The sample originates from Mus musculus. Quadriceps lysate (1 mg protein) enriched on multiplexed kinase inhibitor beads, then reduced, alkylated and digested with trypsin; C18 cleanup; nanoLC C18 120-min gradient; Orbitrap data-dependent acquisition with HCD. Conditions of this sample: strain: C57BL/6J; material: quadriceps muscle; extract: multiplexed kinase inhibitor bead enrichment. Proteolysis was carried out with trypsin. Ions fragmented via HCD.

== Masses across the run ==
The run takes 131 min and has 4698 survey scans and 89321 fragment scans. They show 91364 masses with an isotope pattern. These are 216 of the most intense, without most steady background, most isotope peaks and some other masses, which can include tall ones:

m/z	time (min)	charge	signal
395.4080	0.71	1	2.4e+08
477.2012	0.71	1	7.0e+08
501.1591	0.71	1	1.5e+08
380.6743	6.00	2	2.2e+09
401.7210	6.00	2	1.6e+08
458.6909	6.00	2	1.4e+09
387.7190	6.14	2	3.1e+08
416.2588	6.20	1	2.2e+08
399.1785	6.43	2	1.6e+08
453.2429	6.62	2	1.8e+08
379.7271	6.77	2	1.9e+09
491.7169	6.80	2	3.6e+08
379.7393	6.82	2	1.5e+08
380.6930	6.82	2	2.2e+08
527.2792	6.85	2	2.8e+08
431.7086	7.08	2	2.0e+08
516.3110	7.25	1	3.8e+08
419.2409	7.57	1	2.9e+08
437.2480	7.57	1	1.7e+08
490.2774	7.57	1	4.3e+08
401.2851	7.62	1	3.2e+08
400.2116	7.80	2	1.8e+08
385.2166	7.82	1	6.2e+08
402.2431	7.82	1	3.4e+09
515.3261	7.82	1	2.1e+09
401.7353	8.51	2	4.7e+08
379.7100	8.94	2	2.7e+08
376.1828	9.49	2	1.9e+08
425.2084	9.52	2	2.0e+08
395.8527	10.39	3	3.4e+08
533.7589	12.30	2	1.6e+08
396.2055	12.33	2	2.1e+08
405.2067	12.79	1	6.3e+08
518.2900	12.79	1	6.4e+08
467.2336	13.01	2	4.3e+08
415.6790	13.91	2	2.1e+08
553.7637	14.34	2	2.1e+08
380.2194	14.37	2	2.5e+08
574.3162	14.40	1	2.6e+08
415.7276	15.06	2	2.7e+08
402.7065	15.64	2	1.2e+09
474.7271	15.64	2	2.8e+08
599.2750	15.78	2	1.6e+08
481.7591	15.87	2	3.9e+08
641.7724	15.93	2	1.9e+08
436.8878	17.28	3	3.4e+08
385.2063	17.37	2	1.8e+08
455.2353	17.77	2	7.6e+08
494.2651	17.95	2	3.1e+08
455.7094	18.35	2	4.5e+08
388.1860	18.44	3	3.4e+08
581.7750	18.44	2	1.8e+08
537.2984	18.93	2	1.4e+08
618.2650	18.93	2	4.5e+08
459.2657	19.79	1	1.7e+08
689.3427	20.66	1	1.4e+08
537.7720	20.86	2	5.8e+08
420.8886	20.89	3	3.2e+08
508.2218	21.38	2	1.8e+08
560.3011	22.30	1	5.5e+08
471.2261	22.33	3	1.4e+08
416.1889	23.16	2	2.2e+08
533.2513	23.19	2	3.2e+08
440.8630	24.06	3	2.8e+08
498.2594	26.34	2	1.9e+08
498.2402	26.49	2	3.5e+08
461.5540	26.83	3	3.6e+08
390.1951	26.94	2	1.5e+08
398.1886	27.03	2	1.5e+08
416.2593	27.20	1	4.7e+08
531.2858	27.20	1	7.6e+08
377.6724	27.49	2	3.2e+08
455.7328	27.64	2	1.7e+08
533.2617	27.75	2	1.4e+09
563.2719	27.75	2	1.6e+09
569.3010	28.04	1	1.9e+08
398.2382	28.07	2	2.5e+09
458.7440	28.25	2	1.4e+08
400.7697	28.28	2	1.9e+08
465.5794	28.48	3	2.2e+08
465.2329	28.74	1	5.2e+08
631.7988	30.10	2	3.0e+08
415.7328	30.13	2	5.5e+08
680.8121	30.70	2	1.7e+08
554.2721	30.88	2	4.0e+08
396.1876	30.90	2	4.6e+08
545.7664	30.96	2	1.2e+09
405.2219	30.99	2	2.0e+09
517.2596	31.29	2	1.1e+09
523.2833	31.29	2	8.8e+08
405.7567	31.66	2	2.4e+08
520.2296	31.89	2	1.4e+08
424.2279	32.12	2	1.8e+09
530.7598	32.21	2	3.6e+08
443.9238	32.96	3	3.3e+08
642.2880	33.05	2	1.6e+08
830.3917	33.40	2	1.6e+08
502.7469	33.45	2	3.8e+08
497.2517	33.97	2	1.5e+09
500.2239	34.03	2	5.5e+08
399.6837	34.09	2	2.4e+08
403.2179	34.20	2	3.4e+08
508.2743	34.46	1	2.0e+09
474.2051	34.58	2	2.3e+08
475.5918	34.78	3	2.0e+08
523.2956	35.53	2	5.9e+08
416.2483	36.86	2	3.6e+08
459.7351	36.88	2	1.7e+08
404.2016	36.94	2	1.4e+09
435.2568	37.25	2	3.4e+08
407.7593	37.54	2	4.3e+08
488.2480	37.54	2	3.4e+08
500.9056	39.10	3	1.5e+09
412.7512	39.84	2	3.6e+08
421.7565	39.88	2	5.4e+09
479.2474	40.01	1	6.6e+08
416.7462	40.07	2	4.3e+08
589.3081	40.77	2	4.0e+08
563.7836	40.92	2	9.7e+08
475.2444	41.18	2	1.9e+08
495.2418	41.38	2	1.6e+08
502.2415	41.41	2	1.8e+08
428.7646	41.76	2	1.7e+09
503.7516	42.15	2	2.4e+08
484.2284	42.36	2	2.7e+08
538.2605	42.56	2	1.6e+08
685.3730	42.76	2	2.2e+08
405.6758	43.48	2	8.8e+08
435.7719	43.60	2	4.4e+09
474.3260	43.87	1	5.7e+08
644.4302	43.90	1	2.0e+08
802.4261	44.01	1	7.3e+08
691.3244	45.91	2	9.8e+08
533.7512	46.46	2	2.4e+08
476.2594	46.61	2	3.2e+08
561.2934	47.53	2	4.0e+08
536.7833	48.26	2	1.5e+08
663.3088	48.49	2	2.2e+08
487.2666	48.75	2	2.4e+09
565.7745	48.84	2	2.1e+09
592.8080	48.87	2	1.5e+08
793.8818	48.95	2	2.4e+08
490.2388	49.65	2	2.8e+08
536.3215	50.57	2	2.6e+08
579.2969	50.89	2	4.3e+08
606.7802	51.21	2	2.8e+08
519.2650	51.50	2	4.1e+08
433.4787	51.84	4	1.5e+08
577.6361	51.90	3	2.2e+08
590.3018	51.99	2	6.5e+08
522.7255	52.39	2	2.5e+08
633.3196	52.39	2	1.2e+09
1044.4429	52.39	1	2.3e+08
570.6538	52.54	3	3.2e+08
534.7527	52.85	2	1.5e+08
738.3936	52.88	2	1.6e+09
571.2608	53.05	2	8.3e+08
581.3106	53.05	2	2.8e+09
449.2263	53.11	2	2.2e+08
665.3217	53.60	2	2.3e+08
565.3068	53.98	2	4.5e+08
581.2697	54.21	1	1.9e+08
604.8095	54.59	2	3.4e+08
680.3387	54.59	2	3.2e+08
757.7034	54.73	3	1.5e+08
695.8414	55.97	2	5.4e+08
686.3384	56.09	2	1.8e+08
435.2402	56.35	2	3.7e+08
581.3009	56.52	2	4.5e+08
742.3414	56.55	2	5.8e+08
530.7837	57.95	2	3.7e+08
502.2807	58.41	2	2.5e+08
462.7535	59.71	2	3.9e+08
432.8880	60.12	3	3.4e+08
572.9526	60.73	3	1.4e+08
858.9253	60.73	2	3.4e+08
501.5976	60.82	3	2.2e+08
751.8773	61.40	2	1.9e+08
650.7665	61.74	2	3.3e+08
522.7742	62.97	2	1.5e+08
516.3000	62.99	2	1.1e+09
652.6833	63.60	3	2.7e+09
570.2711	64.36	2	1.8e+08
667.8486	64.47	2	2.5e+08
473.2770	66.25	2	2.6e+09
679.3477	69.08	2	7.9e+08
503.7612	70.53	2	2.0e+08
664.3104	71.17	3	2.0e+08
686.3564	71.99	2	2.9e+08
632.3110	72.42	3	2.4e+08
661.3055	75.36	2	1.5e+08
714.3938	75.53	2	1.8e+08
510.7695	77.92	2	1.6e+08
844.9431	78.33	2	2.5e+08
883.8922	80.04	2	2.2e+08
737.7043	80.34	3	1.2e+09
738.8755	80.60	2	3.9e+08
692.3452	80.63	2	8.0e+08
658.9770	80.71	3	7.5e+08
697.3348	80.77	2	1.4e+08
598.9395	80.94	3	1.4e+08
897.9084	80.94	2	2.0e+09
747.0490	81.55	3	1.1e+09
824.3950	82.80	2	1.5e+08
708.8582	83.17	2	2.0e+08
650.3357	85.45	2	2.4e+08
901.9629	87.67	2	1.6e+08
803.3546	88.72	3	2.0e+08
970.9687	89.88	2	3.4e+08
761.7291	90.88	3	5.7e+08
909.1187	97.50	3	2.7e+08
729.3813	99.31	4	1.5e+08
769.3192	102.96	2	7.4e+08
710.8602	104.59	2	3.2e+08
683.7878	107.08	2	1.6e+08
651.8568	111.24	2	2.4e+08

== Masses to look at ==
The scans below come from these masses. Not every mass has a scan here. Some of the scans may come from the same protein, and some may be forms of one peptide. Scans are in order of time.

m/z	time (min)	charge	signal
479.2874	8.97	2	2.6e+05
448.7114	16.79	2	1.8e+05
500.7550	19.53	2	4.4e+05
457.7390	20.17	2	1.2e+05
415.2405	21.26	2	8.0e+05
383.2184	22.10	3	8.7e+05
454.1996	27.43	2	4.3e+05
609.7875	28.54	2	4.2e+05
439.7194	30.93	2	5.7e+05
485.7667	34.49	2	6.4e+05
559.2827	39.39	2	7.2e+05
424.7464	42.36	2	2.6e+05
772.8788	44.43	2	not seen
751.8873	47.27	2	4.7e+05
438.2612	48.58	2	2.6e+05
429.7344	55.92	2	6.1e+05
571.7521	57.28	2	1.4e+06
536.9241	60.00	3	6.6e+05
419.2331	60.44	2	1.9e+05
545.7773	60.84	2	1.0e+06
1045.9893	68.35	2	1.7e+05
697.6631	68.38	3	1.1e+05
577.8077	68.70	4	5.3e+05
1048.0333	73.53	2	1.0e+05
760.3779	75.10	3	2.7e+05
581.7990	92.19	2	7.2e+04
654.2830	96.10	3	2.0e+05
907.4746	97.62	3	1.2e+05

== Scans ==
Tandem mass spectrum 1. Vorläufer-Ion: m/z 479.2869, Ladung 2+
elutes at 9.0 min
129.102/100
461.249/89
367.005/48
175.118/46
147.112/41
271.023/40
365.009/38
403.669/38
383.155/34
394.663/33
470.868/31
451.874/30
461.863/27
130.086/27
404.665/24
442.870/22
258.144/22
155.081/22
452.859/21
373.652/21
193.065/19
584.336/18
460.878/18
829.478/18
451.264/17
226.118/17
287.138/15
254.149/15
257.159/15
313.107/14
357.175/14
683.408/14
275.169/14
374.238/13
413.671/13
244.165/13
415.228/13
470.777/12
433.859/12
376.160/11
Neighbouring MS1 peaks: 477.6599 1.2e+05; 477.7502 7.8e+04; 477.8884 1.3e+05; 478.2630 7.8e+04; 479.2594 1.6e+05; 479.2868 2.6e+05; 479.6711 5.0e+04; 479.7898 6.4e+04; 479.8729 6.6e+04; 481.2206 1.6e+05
What it could be: {"KDQIVVQK": "secure"}
Source protein: SH3 and cysteine-rich domain-containing protein 3 (Stac3, Q8BZ71)
Ion assignments: 129.102: y(1)-H2O, 130.086: y(1)-NH3, 147.112: y(1), 226.118: b(2)-H2O, 257.159: y(2)-H2O, 258.144: y(2)-NH3, 275.169: y(2), 374.238: y(3), 470.777: parent-NH3²⁺, 584.336: b(5), 683.408: b(6), 829.478: y(7)

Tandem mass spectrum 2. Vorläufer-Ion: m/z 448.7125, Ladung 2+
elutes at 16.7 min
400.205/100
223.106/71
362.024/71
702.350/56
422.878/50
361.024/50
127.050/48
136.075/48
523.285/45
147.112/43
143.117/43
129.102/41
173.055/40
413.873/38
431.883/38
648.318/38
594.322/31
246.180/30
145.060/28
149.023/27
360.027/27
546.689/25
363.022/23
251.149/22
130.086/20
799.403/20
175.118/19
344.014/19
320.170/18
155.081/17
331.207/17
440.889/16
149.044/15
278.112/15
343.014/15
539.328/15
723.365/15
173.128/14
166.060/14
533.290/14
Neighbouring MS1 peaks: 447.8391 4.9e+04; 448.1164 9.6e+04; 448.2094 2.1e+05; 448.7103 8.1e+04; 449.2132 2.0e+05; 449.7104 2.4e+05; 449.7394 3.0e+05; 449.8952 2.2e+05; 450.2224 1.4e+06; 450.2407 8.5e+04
What it could be: {"GDEAGGYVK selected as M+1": "secure"}
Source protein: SH3 and cysteine-rich domain-containing protein 3 (Stac3, Q8BZ71)
Ion assignments: 129.102: y(1)-H2O, 130.086: y(1)-NH3, 136.075: imm Y, 145.060: a(2), 147.112: y(1), 173.055: b(2), 246.180: y(2), 278.112: int. GGY, 523.285: y(5), 594.322: y(6), 723.365: y(7)

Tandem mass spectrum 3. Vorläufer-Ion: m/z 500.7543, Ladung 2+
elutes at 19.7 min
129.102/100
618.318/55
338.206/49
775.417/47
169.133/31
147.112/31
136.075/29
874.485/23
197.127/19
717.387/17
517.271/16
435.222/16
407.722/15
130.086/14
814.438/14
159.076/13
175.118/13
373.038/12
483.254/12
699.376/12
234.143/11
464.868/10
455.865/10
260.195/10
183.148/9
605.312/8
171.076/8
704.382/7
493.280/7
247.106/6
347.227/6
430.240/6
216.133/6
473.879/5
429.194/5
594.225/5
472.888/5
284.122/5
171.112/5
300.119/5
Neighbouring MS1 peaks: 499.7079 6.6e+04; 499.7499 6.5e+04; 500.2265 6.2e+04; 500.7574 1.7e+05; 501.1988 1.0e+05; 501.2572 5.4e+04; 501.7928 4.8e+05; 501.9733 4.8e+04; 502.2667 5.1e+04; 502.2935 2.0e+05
What it could be: {"DAPVTSGPTR": "secure"}
Source protein: Striated muscle-specific serine/threonine-protein kinase (Speg, Q62407)
Ion assignments: 159.076: a(2), 175.118: y(1), 284.122: b(3), 407.722: y(8)²⁺, 430.240: y(4), 517.271: y(5), 618.318: y(6), 699.376: y(7)-H2O, 717.387: y(7), 814.438: y(8)

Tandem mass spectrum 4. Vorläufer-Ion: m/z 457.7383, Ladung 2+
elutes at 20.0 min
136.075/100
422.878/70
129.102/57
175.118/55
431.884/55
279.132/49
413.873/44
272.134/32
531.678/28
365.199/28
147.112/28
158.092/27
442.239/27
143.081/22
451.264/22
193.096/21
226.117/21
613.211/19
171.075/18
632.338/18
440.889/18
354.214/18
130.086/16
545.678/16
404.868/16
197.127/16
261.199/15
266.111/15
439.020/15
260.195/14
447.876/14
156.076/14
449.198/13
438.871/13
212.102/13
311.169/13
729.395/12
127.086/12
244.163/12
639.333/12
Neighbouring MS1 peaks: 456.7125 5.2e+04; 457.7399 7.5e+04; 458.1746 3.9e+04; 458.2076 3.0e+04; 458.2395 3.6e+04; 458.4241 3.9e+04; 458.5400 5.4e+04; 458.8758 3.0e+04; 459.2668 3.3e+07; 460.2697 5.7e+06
What it could be: {"QGPPQKPY": "uncertain"}
Source protein: Striated muscle-specific serine/threonine-protein kinase (Speg, Q62407), if the peptide is right
Ion assignments: 136.075: imm Y, 158.092: a(2), 266.111: b(3)-NH3, 279.132: y(2), 354.214: int. PQK, 365.199: y(6)²⁺, 451.264: int. PPQK, 632.338: y(5), 729.395: y(6)

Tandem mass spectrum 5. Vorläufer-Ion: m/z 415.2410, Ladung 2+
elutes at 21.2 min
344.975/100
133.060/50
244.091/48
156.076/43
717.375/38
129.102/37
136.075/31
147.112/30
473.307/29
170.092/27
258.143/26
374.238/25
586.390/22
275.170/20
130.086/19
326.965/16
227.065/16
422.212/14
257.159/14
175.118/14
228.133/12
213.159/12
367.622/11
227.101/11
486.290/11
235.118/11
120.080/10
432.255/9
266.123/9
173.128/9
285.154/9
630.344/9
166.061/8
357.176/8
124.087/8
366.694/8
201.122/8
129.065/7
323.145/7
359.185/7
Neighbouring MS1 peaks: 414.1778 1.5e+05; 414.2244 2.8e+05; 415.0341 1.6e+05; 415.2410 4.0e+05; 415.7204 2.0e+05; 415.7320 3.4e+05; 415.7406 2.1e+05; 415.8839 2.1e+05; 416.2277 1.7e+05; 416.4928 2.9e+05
Compared with scan 1, this peptide measures about 128.09 Da lighter. Recurring here: that scan's y(1), y(2) and y(3).
What it could be: {"DQIVVQK": "secure"}
Source protein: SH3 and cysteine-rich domain-containing protein 3 (Stac3, Q8BZ71)
Ion assignments: 129.102: y(1)-H2O, 130.086: y(1)-NH3, 147.112: y(1), 227.065: b(2)-NH3, 244.091: b(2), 257.159: y(2)-H2O, 258.143: y(2)-NH3, 275.170: y(2), 357.176: b(3), 374.238: y(3), 473.307: y(4), 586.390: y(5)

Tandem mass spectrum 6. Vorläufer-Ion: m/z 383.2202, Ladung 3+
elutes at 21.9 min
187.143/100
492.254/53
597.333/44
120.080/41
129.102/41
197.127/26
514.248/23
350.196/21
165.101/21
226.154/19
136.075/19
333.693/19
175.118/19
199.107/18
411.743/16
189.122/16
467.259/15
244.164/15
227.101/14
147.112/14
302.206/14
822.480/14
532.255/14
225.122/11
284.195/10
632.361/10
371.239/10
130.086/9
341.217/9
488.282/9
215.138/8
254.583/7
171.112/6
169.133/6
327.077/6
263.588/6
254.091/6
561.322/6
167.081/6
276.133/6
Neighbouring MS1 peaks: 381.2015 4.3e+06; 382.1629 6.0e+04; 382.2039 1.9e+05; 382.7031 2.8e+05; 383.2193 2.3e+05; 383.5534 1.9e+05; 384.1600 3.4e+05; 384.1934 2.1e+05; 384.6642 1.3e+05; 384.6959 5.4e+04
What it could be: {"VPEPKPEPVR": "secure"}
Source protein: Striated muscle-specific serine/threonine-protein kinase (Speg, Q62407)
Ion assignments: 169.133: a(2), 175.118: y(1), 197.127: b(2), 350.196: y(9)³⁺, 371.239: y(3), 411.743: y(7)²⁺, 467.259: y(8)-H2O²⁺, 597.333: y(5), 822.480: y(7)

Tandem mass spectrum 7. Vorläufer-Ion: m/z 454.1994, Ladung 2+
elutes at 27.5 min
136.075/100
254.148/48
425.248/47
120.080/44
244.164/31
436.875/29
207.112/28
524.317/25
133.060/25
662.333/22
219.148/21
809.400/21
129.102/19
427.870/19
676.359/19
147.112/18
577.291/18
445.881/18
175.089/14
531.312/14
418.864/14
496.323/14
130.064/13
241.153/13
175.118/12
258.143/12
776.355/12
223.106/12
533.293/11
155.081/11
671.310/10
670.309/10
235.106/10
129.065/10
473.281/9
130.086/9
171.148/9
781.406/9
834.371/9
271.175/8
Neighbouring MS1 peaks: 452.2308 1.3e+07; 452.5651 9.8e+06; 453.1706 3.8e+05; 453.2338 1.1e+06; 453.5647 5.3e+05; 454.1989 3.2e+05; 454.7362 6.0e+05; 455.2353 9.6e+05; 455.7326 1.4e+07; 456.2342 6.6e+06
What it could be: {"MAEWDQK": "uncertain"}
Source protein: Isobutyryl-CoA dehydrogenase, mitochondrial (Acad8, Q9D7B6), if the peptide is right
Ion assignments: 129.102: y(1)-H2O, 130.086: y(1)-NH3, 147.112: y(1), 175.089: a(2), 258.143: y(2)-NH3, 776.355: y(6)

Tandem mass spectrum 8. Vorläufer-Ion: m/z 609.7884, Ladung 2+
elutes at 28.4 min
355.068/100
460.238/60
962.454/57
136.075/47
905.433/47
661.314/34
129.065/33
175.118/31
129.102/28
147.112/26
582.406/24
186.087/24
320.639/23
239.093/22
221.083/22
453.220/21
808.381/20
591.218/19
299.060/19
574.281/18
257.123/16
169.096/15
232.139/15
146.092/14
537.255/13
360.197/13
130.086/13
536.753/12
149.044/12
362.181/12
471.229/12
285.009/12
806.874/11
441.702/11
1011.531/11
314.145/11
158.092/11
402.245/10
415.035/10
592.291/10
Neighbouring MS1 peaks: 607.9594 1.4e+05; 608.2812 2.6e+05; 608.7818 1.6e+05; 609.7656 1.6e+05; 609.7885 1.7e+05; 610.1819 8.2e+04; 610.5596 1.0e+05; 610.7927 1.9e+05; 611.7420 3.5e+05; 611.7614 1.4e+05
What it could be: {"AGQGPFSNPSEK": "secure"}
Source protein: Striated muscle-specific serine/threonine-protein kinase (Speg, Q62407)
Ion assignments: 129.065: b(2), 129.102: y(1)-H2O, 130.086: y(1)-NH3, 147.112: y(1), 158.092: int. GQ-CO, 186.087: int. GQ, 257.123: b(3), 314.145: b(4), 453.220: y(8)²⁺, 460.238: y(4), 536.753: y(10)-H2O²⁺, 537.255: y(10)-H2O²⁺ M+1, 574.281: y(5), 661.314: y(6), 808.381: y(7), 905.433: y(8), 962.454: y(9)

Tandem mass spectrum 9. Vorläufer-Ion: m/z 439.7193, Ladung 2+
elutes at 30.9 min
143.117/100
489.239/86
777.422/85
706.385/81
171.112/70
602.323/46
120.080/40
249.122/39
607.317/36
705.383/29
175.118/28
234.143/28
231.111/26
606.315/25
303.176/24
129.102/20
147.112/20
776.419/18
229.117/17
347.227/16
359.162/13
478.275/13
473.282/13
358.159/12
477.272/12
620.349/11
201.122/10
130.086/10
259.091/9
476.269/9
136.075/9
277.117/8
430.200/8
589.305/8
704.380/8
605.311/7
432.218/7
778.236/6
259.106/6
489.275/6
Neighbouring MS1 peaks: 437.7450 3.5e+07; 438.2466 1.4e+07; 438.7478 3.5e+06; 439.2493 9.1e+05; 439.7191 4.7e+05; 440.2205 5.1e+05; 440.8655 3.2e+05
What it could be: {"EFLGEQR": "secure"}
Source protein: Striated muscle-specific serine/threonine-protein kinase (Speg, Q62407)
Ion assignments: 120.080: imm F, 175.118: y(1), 249.122: a(2), 259.106: b(2)-H2O, 277.117: b(2), 303.176: y(2), 432.218: y(3), 489.239: y(4), 602.323: y(5)

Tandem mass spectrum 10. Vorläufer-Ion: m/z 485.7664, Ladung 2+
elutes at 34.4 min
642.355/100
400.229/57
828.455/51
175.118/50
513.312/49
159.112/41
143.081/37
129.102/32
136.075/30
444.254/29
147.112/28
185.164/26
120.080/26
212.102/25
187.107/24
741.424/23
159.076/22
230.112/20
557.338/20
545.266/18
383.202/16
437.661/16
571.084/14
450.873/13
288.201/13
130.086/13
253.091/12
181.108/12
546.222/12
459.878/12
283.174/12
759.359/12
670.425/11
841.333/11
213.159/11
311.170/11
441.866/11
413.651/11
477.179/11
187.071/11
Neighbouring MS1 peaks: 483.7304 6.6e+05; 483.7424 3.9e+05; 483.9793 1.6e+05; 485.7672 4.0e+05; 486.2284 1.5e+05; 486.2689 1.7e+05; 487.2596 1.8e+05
What it could be: {"AASVELPQR": "secure"}
Source protein: Striated muscle-specific serine/threonine-protein kinase (Speg, Q62407)
Ion assignments: 143.081: b(2), 159.076: int. AS, 159.112: int. SV-CO, 175.118: y(1), 187.107: int. SV, 212.102: b(3)-H2O, 230.112: b(3), 311.170: b(4)-H2O, 383.202: y(3)-NH3, 400.229: y(3), 513.312: y(4), 642.355: y(5), 741.424: y(6), 828.455: y(7)

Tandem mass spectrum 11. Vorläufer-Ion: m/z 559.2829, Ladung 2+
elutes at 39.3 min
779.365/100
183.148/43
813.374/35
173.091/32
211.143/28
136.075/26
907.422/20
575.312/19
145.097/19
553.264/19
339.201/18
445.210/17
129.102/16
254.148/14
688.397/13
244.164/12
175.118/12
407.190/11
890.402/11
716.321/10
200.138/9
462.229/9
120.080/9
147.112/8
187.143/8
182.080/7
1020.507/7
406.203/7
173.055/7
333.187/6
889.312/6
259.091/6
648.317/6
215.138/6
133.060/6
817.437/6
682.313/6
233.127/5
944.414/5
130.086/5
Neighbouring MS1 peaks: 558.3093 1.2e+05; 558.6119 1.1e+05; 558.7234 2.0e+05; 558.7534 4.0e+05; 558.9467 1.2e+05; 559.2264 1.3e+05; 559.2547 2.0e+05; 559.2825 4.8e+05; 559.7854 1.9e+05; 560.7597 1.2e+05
What it could be: {"PLQPEFSGSR": "secure"}
Source protein: Striated muscle-specific serine/threonine-protein kinase (Speg, Q62407)
Ion assignments: 120.080: imm F, 175.118: y(1), 183.148: a(2), 211.143: b(2), 339.201: b(3), 406.203: y(4), 445.210: y(8)-H2O²⁺, 682.313: y(6), 779.365: y(7), 890.402: y(8)-NH3, 907.422: y(8), 1020.507: y(9)

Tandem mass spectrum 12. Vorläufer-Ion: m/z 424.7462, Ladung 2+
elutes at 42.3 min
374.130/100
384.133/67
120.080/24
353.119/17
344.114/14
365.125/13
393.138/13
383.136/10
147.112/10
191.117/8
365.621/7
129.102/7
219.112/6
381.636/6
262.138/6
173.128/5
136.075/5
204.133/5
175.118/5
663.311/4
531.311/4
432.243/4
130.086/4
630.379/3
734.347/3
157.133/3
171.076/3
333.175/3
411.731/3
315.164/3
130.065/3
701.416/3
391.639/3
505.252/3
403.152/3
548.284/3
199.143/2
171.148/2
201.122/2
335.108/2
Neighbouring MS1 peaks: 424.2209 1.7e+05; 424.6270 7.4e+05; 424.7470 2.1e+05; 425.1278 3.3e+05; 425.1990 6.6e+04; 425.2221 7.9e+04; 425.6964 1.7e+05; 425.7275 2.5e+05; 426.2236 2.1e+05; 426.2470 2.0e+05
What it could be: {"FAVVVEGK": "secure"}
Source protein: Striated muscle-specific serine/threonine-protein kinase (Speg, Q62407)
Ion assignments: 120.080: imm F, 129.102: y(1)-H2O, 130.086: y(1)-NH3, 147.112: y(1), 191.117: a(2), 204.133: y(2), 219.112: b(2), 315.164: y(3)-H2O, 333.175: y(3), 432.243: y(4), 531.311: y(5), 630.379: y(6), 701.416: y(7)

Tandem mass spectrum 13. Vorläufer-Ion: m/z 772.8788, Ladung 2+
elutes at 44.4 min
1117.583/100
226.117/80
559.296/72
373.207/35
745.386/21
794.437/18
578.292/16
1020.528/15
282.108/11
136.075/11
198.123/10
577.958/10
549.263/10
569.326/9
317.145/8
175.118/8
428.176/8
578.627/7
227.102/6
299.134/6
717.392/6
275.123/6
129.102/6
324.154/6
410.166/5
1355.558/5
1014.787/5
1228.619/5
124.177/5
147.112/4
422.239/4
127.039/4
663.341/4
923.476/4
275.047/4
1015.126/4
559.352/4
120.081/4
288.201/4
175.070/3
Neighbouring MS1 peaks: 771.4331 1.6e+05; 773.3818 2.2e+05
What it could be: {"DSPQPPEPQPVPEK": "secure"}
Source protein: Striated muscle-specific serine/threonine-protein kinase (Speg, Q62407)
Ion assignments: 129.102: y(1)-H2O, 147.112: y(1), 175.070: a(2), 198.123: int. PQ-CO, 226.117: int. PQ, 227.102: int. PE, 282.108: b(3)-H2O, 324.154: int. PPE, 373.207: y(3), 410.166: b(4)-H2O, 422.239: int. PQPV, 428.176: b(4), 549.263: int. PQPPE, 559.296: y(10)²⁺, 569.326: y(5), 663.341: y(12)-NH3²⁺, 794.437: y(7), 923.476: y(8), 1020.528: y(9), 1117.583: y(10), 1228.619: y(11)-NH3

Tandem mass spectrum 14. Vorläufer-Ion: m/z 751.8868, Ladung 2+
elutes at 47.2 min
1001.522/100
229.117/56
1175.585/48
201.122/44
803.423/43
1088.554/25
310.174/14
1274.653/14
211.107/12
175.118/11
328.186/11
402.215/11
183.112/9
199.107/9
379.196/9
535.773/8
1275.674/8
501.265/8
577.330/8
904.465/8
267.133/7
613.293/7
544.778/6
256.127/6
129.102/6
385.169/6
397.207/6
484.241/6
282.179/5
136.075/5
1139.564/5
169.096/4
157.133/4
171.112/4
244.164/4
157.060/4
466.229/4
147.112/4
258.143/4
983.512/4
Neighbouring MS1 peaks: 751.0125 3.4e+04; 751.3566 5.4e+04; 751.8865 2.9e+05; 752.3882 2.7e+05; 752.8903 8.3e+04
What it could be: {"EVVSSPTPESTTLR": "secure"}
Source protein: Striated muscle-specific serine/threonine-protein kinase (Speg, Q62407)
Ion assignments: 171.112: int. PT-CO, 175.118: y(1), 199.107: int. PT, 201.122: a(2), 211.107: b(2)-H2O, 229.117: b(2), 310.174: b(3)-H2O, 328.186: b(3), 397.207: b(4)-H2O, 402.215: y(7)²⁺, 484.241: b(5)-H2O, 501.265: y(9)²⁺, 535.773: y(10)-H2O²⁺, 544.778: y(10)²⁺, 577.330: y(5), 803.423: y(7), 904.465: y(8), 983.512: y(9)-H2O, 1001.522: y(9), 1088.554: y(10), 1175.585: y(11), 1274.653: y(12)

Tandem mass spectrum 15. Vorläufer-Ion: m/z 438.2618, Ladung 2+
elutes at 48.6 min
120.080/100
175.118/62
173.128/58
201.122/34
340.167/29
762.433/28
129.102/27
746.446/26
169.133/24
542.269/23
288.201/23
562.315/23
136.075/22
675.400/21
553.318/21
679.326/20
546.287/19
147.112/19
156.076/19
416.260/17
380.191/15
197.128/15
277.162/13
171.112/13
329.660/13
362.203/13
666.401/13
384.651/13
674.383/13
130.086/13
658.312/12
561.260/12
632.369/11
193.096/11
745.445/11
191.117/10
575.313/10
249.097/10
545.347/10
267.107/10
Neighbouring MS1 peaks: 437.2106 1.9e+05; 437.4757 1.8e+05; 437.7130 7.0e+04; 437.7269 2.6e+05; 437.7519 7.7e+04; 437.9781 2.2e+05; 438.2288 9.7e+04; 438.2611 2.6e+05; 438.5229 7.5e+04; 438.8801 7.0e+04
What it could be: {"LSLSLSQK": "secure"}
Source protein: Striated muscle-specific serine/threonine-protein kinase (Speg, Q62407)
Ion assignments: 129.102: y(1)-H2O, 130.086: y(1)-NH3, 147.112: y(1), 173.128: a(2), 201.122: b(2), 362.203: y(3), 562.315: y(5), 675.400: y(6), 762.433: y(7)

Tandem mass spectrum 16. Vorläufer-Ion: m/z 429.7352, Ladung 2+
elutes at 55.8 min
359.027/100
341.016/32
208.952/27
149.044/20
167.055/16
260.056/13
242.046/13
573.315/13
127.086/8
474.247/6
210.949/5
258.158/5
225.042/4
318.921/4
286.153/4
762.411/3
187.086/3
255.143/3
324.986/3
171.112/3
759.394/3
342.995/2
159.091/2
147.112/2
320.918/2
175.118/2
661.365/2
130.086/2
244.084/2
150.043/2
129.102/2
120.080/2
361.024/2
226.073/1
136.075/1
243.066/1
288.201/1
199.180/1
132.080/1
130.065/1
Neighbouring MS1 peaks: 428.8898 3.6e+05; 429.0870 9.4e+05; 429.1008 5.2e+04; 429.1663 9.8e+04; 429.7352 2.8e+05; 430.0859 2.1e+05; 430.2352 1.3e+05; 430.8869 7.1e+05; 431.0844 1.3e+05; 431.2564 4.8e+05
What it could be: {"VWVAMPR": "probable"}
Source protein: Striated muscle-specific serine/threonine-protein kinase (Speg, Q62407)
Ion assignments: 159.091: imm W, 175.118: y(1), 255.143: y(2)-NH3, 258.158: a(2), 286.153: b(2), 474.247: y(4), 573.315: y(5), 759.394: y(6)

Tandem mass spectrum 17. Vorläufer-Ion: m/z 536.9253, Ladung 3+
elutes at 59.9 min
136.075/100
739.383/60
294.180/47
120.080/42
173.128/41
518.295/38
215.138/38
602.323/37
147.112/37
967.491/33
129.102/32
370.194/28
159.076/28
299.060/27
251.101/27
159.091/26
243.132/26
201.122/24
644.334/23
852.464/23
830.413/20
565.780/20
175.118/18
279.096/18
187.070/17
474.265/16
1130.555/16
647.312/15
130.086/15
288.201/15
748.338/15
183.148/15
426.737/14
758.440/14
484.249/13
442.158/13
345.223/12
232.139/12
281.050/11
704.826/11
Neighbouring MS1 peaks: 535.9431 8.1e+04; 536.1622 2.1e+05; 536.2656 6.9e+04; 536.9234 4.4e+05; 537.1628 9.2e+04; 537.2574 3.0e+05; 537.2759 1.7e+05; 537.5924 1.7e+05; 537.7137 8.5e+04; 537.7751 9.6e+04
What it could be: {"LSDYYDIHQEIGR": "secure"}
Source protein: Striated muscle-specific serine/threonine-protein kinase (Speg, Q62407)
Ion assignments: 136.075: imm Y, 173.128: a(2), 175.118: y(1), 201.122: b(2), 215.138: int. EI-CO, 232.139: y(2), 243.132: int. EI, 251.101: int. DY-CO, 279.096: int. DY, 345.223: y(3), 370.194: y(6)²⁺, 426.737: y(7)²⁺, 442.158: int. DYY, 474.265: y(4), 484.249: y(8)²⁺, 565.780: y(9)²⁺, 602.323: y(5), 647.312: y(10)²⁺, 704.826: y(11)²⁺, 739.383: y(6), 748.338: y(12)²⁺, 852.464: y(7), 967.491: y(8), 1130.555: y(9)

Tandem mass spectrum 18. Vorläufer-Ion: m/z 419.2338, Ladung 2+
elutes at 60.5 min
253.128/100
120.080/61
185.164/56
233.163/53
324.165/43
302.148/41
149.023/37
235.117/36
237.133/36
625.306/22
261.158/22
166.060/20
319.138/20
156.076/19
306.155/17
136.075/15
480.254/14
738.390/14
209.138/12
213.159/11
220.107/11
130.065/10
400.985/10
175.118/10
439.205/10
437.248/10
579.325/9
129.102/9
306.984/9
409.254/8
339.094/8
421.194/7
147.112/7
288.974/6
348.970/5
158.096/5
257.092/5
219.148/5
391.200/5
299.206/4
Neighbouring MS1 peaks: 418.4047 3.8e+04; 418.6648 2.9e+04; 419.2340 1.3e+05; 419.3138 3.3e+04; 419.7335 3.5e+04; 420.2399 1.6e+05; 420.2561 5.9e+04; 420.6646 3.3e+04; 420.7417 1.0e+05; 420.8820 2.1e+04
What it could be: {"VLSVHPW": "probable"}
Source protein: Striated muscle-specific serine/threonine-protein kinase (Speg, Q62407)
Ion assignments: 185.164: a(2), 213.159: b(2), 302.148: y(2), 421.194: y(3)-H2O, 439.205: y(3), 625.306: y(5), 738.390: y(6)

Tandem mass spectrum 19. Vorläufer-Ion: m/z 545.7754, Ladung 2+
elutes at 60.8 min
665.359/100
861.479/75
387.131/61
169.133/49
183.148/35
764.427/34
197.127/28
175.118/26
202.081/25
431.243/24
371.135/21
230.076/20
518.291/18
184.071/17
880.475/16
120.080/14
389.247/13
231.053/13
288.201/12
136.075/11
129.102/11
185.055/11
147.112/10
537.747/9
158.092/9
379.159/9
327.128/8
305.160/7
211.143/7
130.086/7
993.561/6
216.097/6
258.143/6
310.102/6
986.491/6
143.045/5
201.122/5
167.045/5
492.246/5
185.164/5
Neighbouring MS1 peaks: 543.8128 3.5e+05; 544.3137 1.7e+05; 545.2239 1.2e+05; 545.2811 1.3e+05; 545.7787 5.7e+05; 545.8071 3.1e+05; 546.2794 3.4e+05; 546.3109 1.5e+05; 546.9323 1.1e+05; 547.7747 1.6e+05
What it could be: {"NDPVFETLR": "secure"}
Source protein: SH3 and cysteine-rich domain-containing protein 3 (Stac3, Q8BZ71)
Ion assignments: 120.080: imm F, 158.092: y(1)-NH3, 169.133: int. PV-CO, 175.118: y(1), 197.127: int. PV, 202.081: a(2), 230.076: b(2), 288.201: y(2), 310.102: b(3)-NH3, 327.128: b(3), 389.247: y(3), 431.243: y(7)²⁺, 518.291: y(4), 665.359: y(5), 764.427: y(6), 861.479: y(7)

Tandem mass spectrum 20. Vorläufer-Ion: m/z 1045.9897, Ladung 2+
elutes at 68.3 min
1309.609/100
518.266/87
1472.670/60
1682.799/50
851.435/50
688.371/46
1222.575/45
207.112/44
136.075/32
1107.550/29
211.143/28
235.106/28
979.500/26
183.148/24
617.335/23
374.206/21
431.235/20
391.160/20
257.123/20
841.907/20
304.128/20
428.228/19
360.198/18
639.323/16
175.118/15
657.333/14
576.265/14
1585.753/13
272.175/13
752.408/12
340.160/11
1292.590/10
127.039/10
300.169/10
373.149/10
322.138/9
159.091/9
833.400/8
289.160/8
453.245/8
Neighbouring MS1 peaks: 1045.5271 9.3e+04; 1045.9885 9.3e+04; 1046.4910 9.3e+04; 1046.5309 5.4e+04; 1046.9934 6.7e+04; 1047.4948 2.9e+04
What it could be: {"AYSSPLYSDQQYAVSAANR": "secure"}
Source protein: SH3 and cysteine-rich domain-containing protein 3 (Stac3, Q8BZ71)
Ion assignments: 136.075: imm Y, 175.118: y(1), 183.148: int. PL-CO, 207.112: a(2), 211.143: int. PL, 235.106: b(2), 257.123: int. QQ, 289.160: y(2), 304.128: b(3)-H2O, 322.138: b(3), 360.198: y(3), 374.206: int. PLY, 391.160: b(4)-H2O, 431.235: y(4), 518.266: y(5), 576.265: int. PLYSD, 617.335: y(6), 688.371: y(7), 833.400: y(15)-NH3²⁺, 841.907: y(15)²⁺, 851.435: y(8), 979.500: y(9), 1107.550: y(10), 1222.575: y(11), 1292.590: y(12)-NH3, 1309.609: y(12), 1472.670: y(13), 1585.753: y(14), 1682.799: y(15)

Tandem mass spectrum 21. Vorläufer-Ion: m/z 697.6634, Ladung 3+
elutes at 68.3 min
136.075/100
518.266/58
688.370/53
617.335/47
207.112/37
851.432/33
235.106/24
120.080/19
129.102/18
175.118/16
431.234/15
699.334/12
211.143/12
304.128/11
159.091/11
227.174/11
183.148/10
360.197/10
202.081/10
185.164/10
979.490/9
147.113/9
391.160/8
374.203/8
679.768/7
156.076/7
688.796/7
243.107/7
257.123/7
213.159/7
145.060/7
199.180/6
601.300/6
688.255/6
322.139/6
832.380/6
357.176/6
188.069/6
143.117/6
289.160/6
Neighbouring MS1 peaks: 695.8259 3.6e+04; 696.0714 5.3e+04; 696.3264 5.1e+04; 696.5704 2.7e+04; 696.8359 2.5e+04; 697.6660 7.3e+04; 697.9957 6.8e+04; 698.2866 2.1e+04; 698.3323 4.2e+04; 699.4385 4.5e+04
Same neutral mass as scan 20, in a different charge state and at about the same time. Recurring here: scan 20's y(2), y(3), y(4), y(5), y(6), y(7), y(8) and y(9).
What it could be: {"AYSSPLYSDQQYAVSAANR": "secure"}
Source protein: SH3 and cysteine-rich domain-containing protein 3 (Stac3, Q8BZ71)
Ion assignments: 136.075: imm Y, 175.118: y(1), 183.148: int. PL-CO, 207.112: a(2), 211.143: int. PL, 235.106: b(2), 257.123: int. QQ, 289.160: y(2), 304.128: b(3)-H2O, 322.139: b(3), 360.197: y(3), 374.203: int. PLY, 391.160: b(4)-H2O, 431.234: y(4), 518.266: y(5), 601.300: b(6)-H2O, 617.335: y(6), 688.370: y(7), 851.432: y(8), 979.490: y(9)

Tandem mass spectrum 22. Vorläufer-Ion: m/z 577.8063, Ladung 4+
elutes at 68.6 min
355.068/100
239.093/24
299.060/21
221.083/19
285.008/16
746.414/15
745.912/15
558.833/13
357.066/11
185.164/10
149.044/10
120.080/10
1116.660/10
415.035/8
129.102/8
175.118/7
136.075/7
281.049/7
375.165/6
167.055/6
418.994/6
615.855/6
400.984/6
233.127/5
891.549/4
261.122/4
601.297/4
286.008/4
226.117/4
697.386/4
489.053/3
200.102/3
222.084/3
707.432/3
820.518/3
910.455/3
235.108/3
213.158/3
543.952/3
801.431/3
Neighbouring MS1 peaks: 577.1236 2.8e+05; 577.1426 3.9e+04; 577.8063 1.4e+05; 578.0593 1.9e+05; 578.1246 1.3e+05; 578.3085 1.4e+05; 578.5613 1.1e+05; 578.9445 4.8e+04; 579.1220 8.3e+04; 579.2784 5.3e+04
What it could be: {"IVDFGSAQPYNPQALKPLGHR": "probable"}
Source protein: Striated muscle-specific serine/threonine-protein kinase (Speg, Q62407)
Ion assignments: 120.080: imm F, 136.075: imm Y, 175.118: y(1), 185.164: a(2), 213.158: b(2), 375.165: int. PYN, 558.833: y(10)²⁺, 601.297: b(6)-H2O, 615.855: y(11)²⁺, 697.386: y(12)²⁺, 707.432: y(6), 745.912: y(13)²⁺, 746.414: y(13)²⁺ M+1, 801.431: y(14)-NH3²⁺, 820.518: y(7), 891.549: y(8), 1116.660: y(10)

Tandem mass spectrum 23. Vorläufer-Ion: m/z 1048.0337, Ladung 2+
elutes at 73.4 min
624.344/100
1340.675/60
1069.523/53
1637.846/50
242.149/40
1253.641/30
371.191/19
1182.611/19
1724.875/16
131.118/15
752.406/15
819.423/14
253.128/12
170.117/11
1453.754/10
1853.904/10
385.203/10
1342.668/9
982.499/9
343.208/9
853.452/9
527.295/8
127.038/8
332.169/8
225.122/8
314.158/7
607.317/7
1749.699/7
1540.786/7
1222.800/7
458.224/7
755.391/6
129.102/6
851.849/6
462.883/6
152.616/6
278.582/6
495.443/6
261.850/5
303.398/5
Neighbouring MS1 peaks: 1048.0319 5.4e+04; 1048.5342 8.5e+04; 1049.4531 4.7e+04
What it could be: {"LQESPSLSALSETQPPSPAR": "secure"}
Source protein: Striated muscle-specific serine/threonine-protein kinase (Speg, Q62407)
Ion assignments: 225.122: b(2)-NH3, 242.149: b(2), 343.208: y(3), 371.191: b(3), 458.224: b(4), 527.295: y(5), 607.317: y(6)-NH3, 624.344: y(6), 752.406: y(7), 755.391: b(7), 819.423: y(16)²⁺, 853.452: y(8), 982.499: y(9), 1069.523: y(10), 1182.611: y(11), 1253.641: y(12), 1340.675: y(13), 1453.754: y(14), 1540.786: y(15), 1637.846: y(16), 1724.875: y(17), 1853.904: y(18)

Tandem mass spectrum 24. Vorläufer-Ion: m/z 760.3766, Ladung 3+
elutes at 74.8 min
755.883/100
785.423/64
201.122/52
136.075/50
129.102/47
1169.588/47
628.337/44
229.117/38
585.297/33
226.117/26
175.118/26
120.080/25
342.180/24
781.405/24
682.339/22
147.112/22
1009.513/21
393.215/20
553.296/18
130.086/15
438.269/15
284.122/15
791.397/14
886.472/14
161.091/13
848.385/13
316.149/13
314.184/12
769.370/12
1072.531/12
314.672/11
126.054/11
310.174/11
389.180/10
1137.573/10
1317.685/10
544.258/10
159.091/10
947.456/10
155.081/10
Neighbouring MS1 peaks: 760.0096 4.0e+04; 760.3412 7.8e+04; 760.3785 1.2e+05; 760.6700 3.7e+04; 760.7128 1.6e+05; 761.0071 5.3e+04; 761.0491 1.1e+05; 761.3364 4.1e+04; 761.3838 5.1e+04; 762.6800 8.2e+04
What it could be: {"EVVESPQPPFPGETPQSGLQR": "probable"}
Source protein: SH3 and cysteine-rich domain-containing protein 3 (Stac3, Q8BZ71)
Ion assignments: 120.080: imm F, 155.081: int. PG, 175.118: y(1), 201.122: a(2), 226.117: int. PQ, 229.117: b(2), 284.122: int. PGE, 310.174: b(3)-H2O, 316.149: int. VES, 342.180: int. PPF, 393.215: y(7)²⁺, 544.258: b(5), 585.297: y(11)²⁺, 755.883: y(14)²⁺, 769.370: b(7), 785.423: y(7), 886.472: y(8), 1072.531: y(10), 1169.588: y(11)

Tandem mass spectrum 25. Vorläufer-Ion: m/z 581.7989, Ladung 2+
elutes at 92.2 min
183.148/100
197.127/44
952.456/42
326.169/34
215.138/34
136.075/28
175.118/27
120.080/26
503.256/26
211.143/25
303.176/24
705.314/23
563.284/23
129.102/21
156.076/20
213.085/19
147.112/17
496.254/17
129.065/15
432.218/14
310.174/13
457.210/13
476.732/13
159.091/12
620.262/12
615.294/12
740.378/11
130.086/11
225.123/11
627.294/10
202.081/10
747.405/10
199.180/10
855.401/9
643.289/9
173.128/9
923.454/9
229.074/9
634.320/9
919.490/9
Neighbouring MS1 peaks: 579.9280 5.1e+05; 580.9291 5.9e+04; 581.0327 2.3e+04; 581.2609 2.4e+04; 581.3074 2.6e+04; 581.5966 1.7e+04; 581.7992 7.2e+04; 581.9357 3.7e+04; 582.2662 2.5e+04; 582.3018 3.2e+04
What it could be: {"PLPDIMWYK": "secure"}
Source protein: Striated muscle-specific serine/threonine-protein kinase (Speg, Q62407)
Ion assignments: 129.102: y(1)-H2O, 130.086: y(1)-NH3, 136.075: imm Y, 147.112: y(1), 159.091: imm W, 183.148: a(2), 211.143: b(2), 310.174: y(2), 326.169: int. LPD, 457.210: int. PDIM, 476.732: y(7)²⁺, 496.254: y(3), 627.294: y(4), 643.289: int. PDIMW, 740.378: y(5), 855.401: y(6), 952.456: y(7)

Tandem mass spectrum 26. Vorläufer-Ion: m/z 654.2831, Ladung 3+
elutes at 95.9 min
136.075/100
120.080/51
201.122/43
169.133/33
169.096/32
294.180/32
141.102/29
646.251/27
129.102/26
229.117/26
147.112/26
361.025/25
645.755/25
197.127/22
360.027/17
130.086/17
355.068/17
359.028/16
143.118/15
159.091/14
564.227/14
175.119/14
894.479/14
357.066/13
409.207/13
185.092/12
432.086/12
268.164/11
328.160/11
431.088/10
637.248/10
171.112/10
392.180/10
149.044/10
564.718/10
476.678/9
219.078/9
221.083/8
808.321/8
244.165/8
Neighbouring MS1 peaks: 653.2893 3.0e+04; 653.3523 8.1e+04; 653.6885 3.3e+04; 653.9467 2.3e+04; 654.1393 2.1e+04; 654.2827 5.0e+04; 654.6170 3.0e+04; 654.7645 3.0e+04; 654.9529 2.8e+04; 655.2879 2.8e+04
What it could be: no peptide assigned

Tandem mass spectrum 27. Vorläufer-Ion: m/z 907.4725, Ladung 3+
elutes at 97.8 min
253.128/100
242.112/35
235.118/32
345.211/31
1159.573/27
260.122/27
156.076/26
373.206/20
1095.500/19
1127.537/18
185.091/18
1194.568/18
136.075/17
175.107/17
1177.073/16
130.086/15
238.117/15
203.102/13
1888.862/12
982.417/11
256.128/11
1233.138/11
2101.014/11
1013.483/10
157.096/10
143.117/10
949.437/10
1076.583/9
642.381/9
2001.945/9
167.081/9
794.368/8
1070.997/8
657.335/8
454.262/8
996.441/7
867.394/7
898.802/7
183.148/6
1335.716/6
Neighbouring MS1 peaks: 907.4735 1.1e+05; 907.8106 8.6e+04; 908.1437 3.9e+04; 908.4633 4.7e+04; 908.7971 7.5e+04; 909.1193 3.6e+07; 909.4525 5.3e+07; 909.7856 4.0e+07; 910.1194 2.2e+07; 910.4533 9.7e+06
What it could be: {"PSAPSEPVQLLEHGPPLEEAPAVLDK": "uncertain"}
Source protein: Striated muscle-specific serine/threonine-protein kinase (Speg, Q62407), if the peptide is right
Ion assignments: 130.086: y(1)-NH3, 157.096: a(2), 167.081: b(2)-H2O, 185.091: b(2), 238.117: b(3)-H2O, 256.128: b(3), 642.381: y(6), 1076.583: y(20)²⁺, 1233.138: y(23)²⁺, 1335.716: y(13)

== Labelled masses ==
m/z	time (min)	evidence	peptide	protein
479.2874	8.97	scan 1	KDQIVVQK	Stac3
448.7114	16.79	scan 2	GDEAGGYVK selected as M+1	Stac3
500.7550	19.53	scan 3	DAPVTSGPTR	Speg
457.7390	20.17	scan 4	QGPPQKPY (only a guess)	Speg, if the peptide is right
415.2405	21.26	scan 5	DQIVVQK	Stac3
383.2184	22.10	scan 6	VPEPKPEPVR	Speg
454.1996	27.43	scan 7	MAEWDQK (uncertain)	Acad8, if the peptide is right
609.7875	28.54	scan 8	AGQGPFSNPSEK	Speg
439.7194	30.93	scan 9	EFLGEQR	Speg
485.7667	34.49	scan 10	AASVELPQR	Speg
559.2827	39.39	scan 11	PLQPEFSGSR	Speg
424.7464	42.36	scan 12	FAVVVEGK	Speg
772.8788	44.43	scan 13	DSPQPPEPQPVPEK	Speg
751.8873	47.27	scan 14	EVVSSPTPESTTLR	Speg
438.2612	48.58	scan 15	LSLSLSQK	Speg
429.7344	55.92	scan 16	VWVAMPR	Speg
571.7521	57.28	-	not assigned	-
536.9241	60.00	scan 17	LSDYYDIHQEIGR	Speg
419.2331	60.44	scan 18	VLSVHPW	Speg
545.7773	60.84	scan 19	NDPVFETLR	Stac3
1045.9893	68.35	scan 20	AYSSPLYSDQQYAVSAANR	Stac3
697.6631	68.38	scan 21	AYSSPLYSDQQYAVSAANR	Stac3
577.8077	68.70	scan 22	IVDFGSAQPYNPQALKPLGHR	Speg
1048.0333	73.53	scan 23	LQESPSLSALSETQPPSPAR	Speg
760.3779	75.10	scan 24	EVVESPQPPFPGETPQSGLQR	Stac3
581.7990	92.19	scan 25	PLPDIMWYK	Speg
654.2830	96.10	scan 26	not assigned	-
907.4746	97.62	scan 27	PSAPSEPVQLLEHGPPLEEAPAVLDK (uncertain)	Speg, if the peptide is right

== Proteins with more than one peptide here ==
- Scans 1, 2, 5, 19, 20, 21 and 24: 6 peptides of SH3 and cysteine-rich domain-containing protein 3 (Stac3, Q8BZ71). These scans cover residues 5-25, 150-177 and 326-342 of its 360 residues.
- Scans 3, 6, 8, 9, 10, 11, 12, 13, 14, 15, 16, 17, 18, 22, 23 and 25: 16 peptides of Striated muscle-specific serine/threonine-protein kinase (Speg, Q62407). These scans cover residues 1509-1525, 1602-1614, 1909-1915, 1943-1952, 2040-2048, 2166-2185, 2206-2229, 2412-2419, 2757-2768, 2787-2796, 2940-2953, 3096-3116, 3193-3199 and 3235-3241 of its 3262 residues. Scans 4 and 27 may belong here too.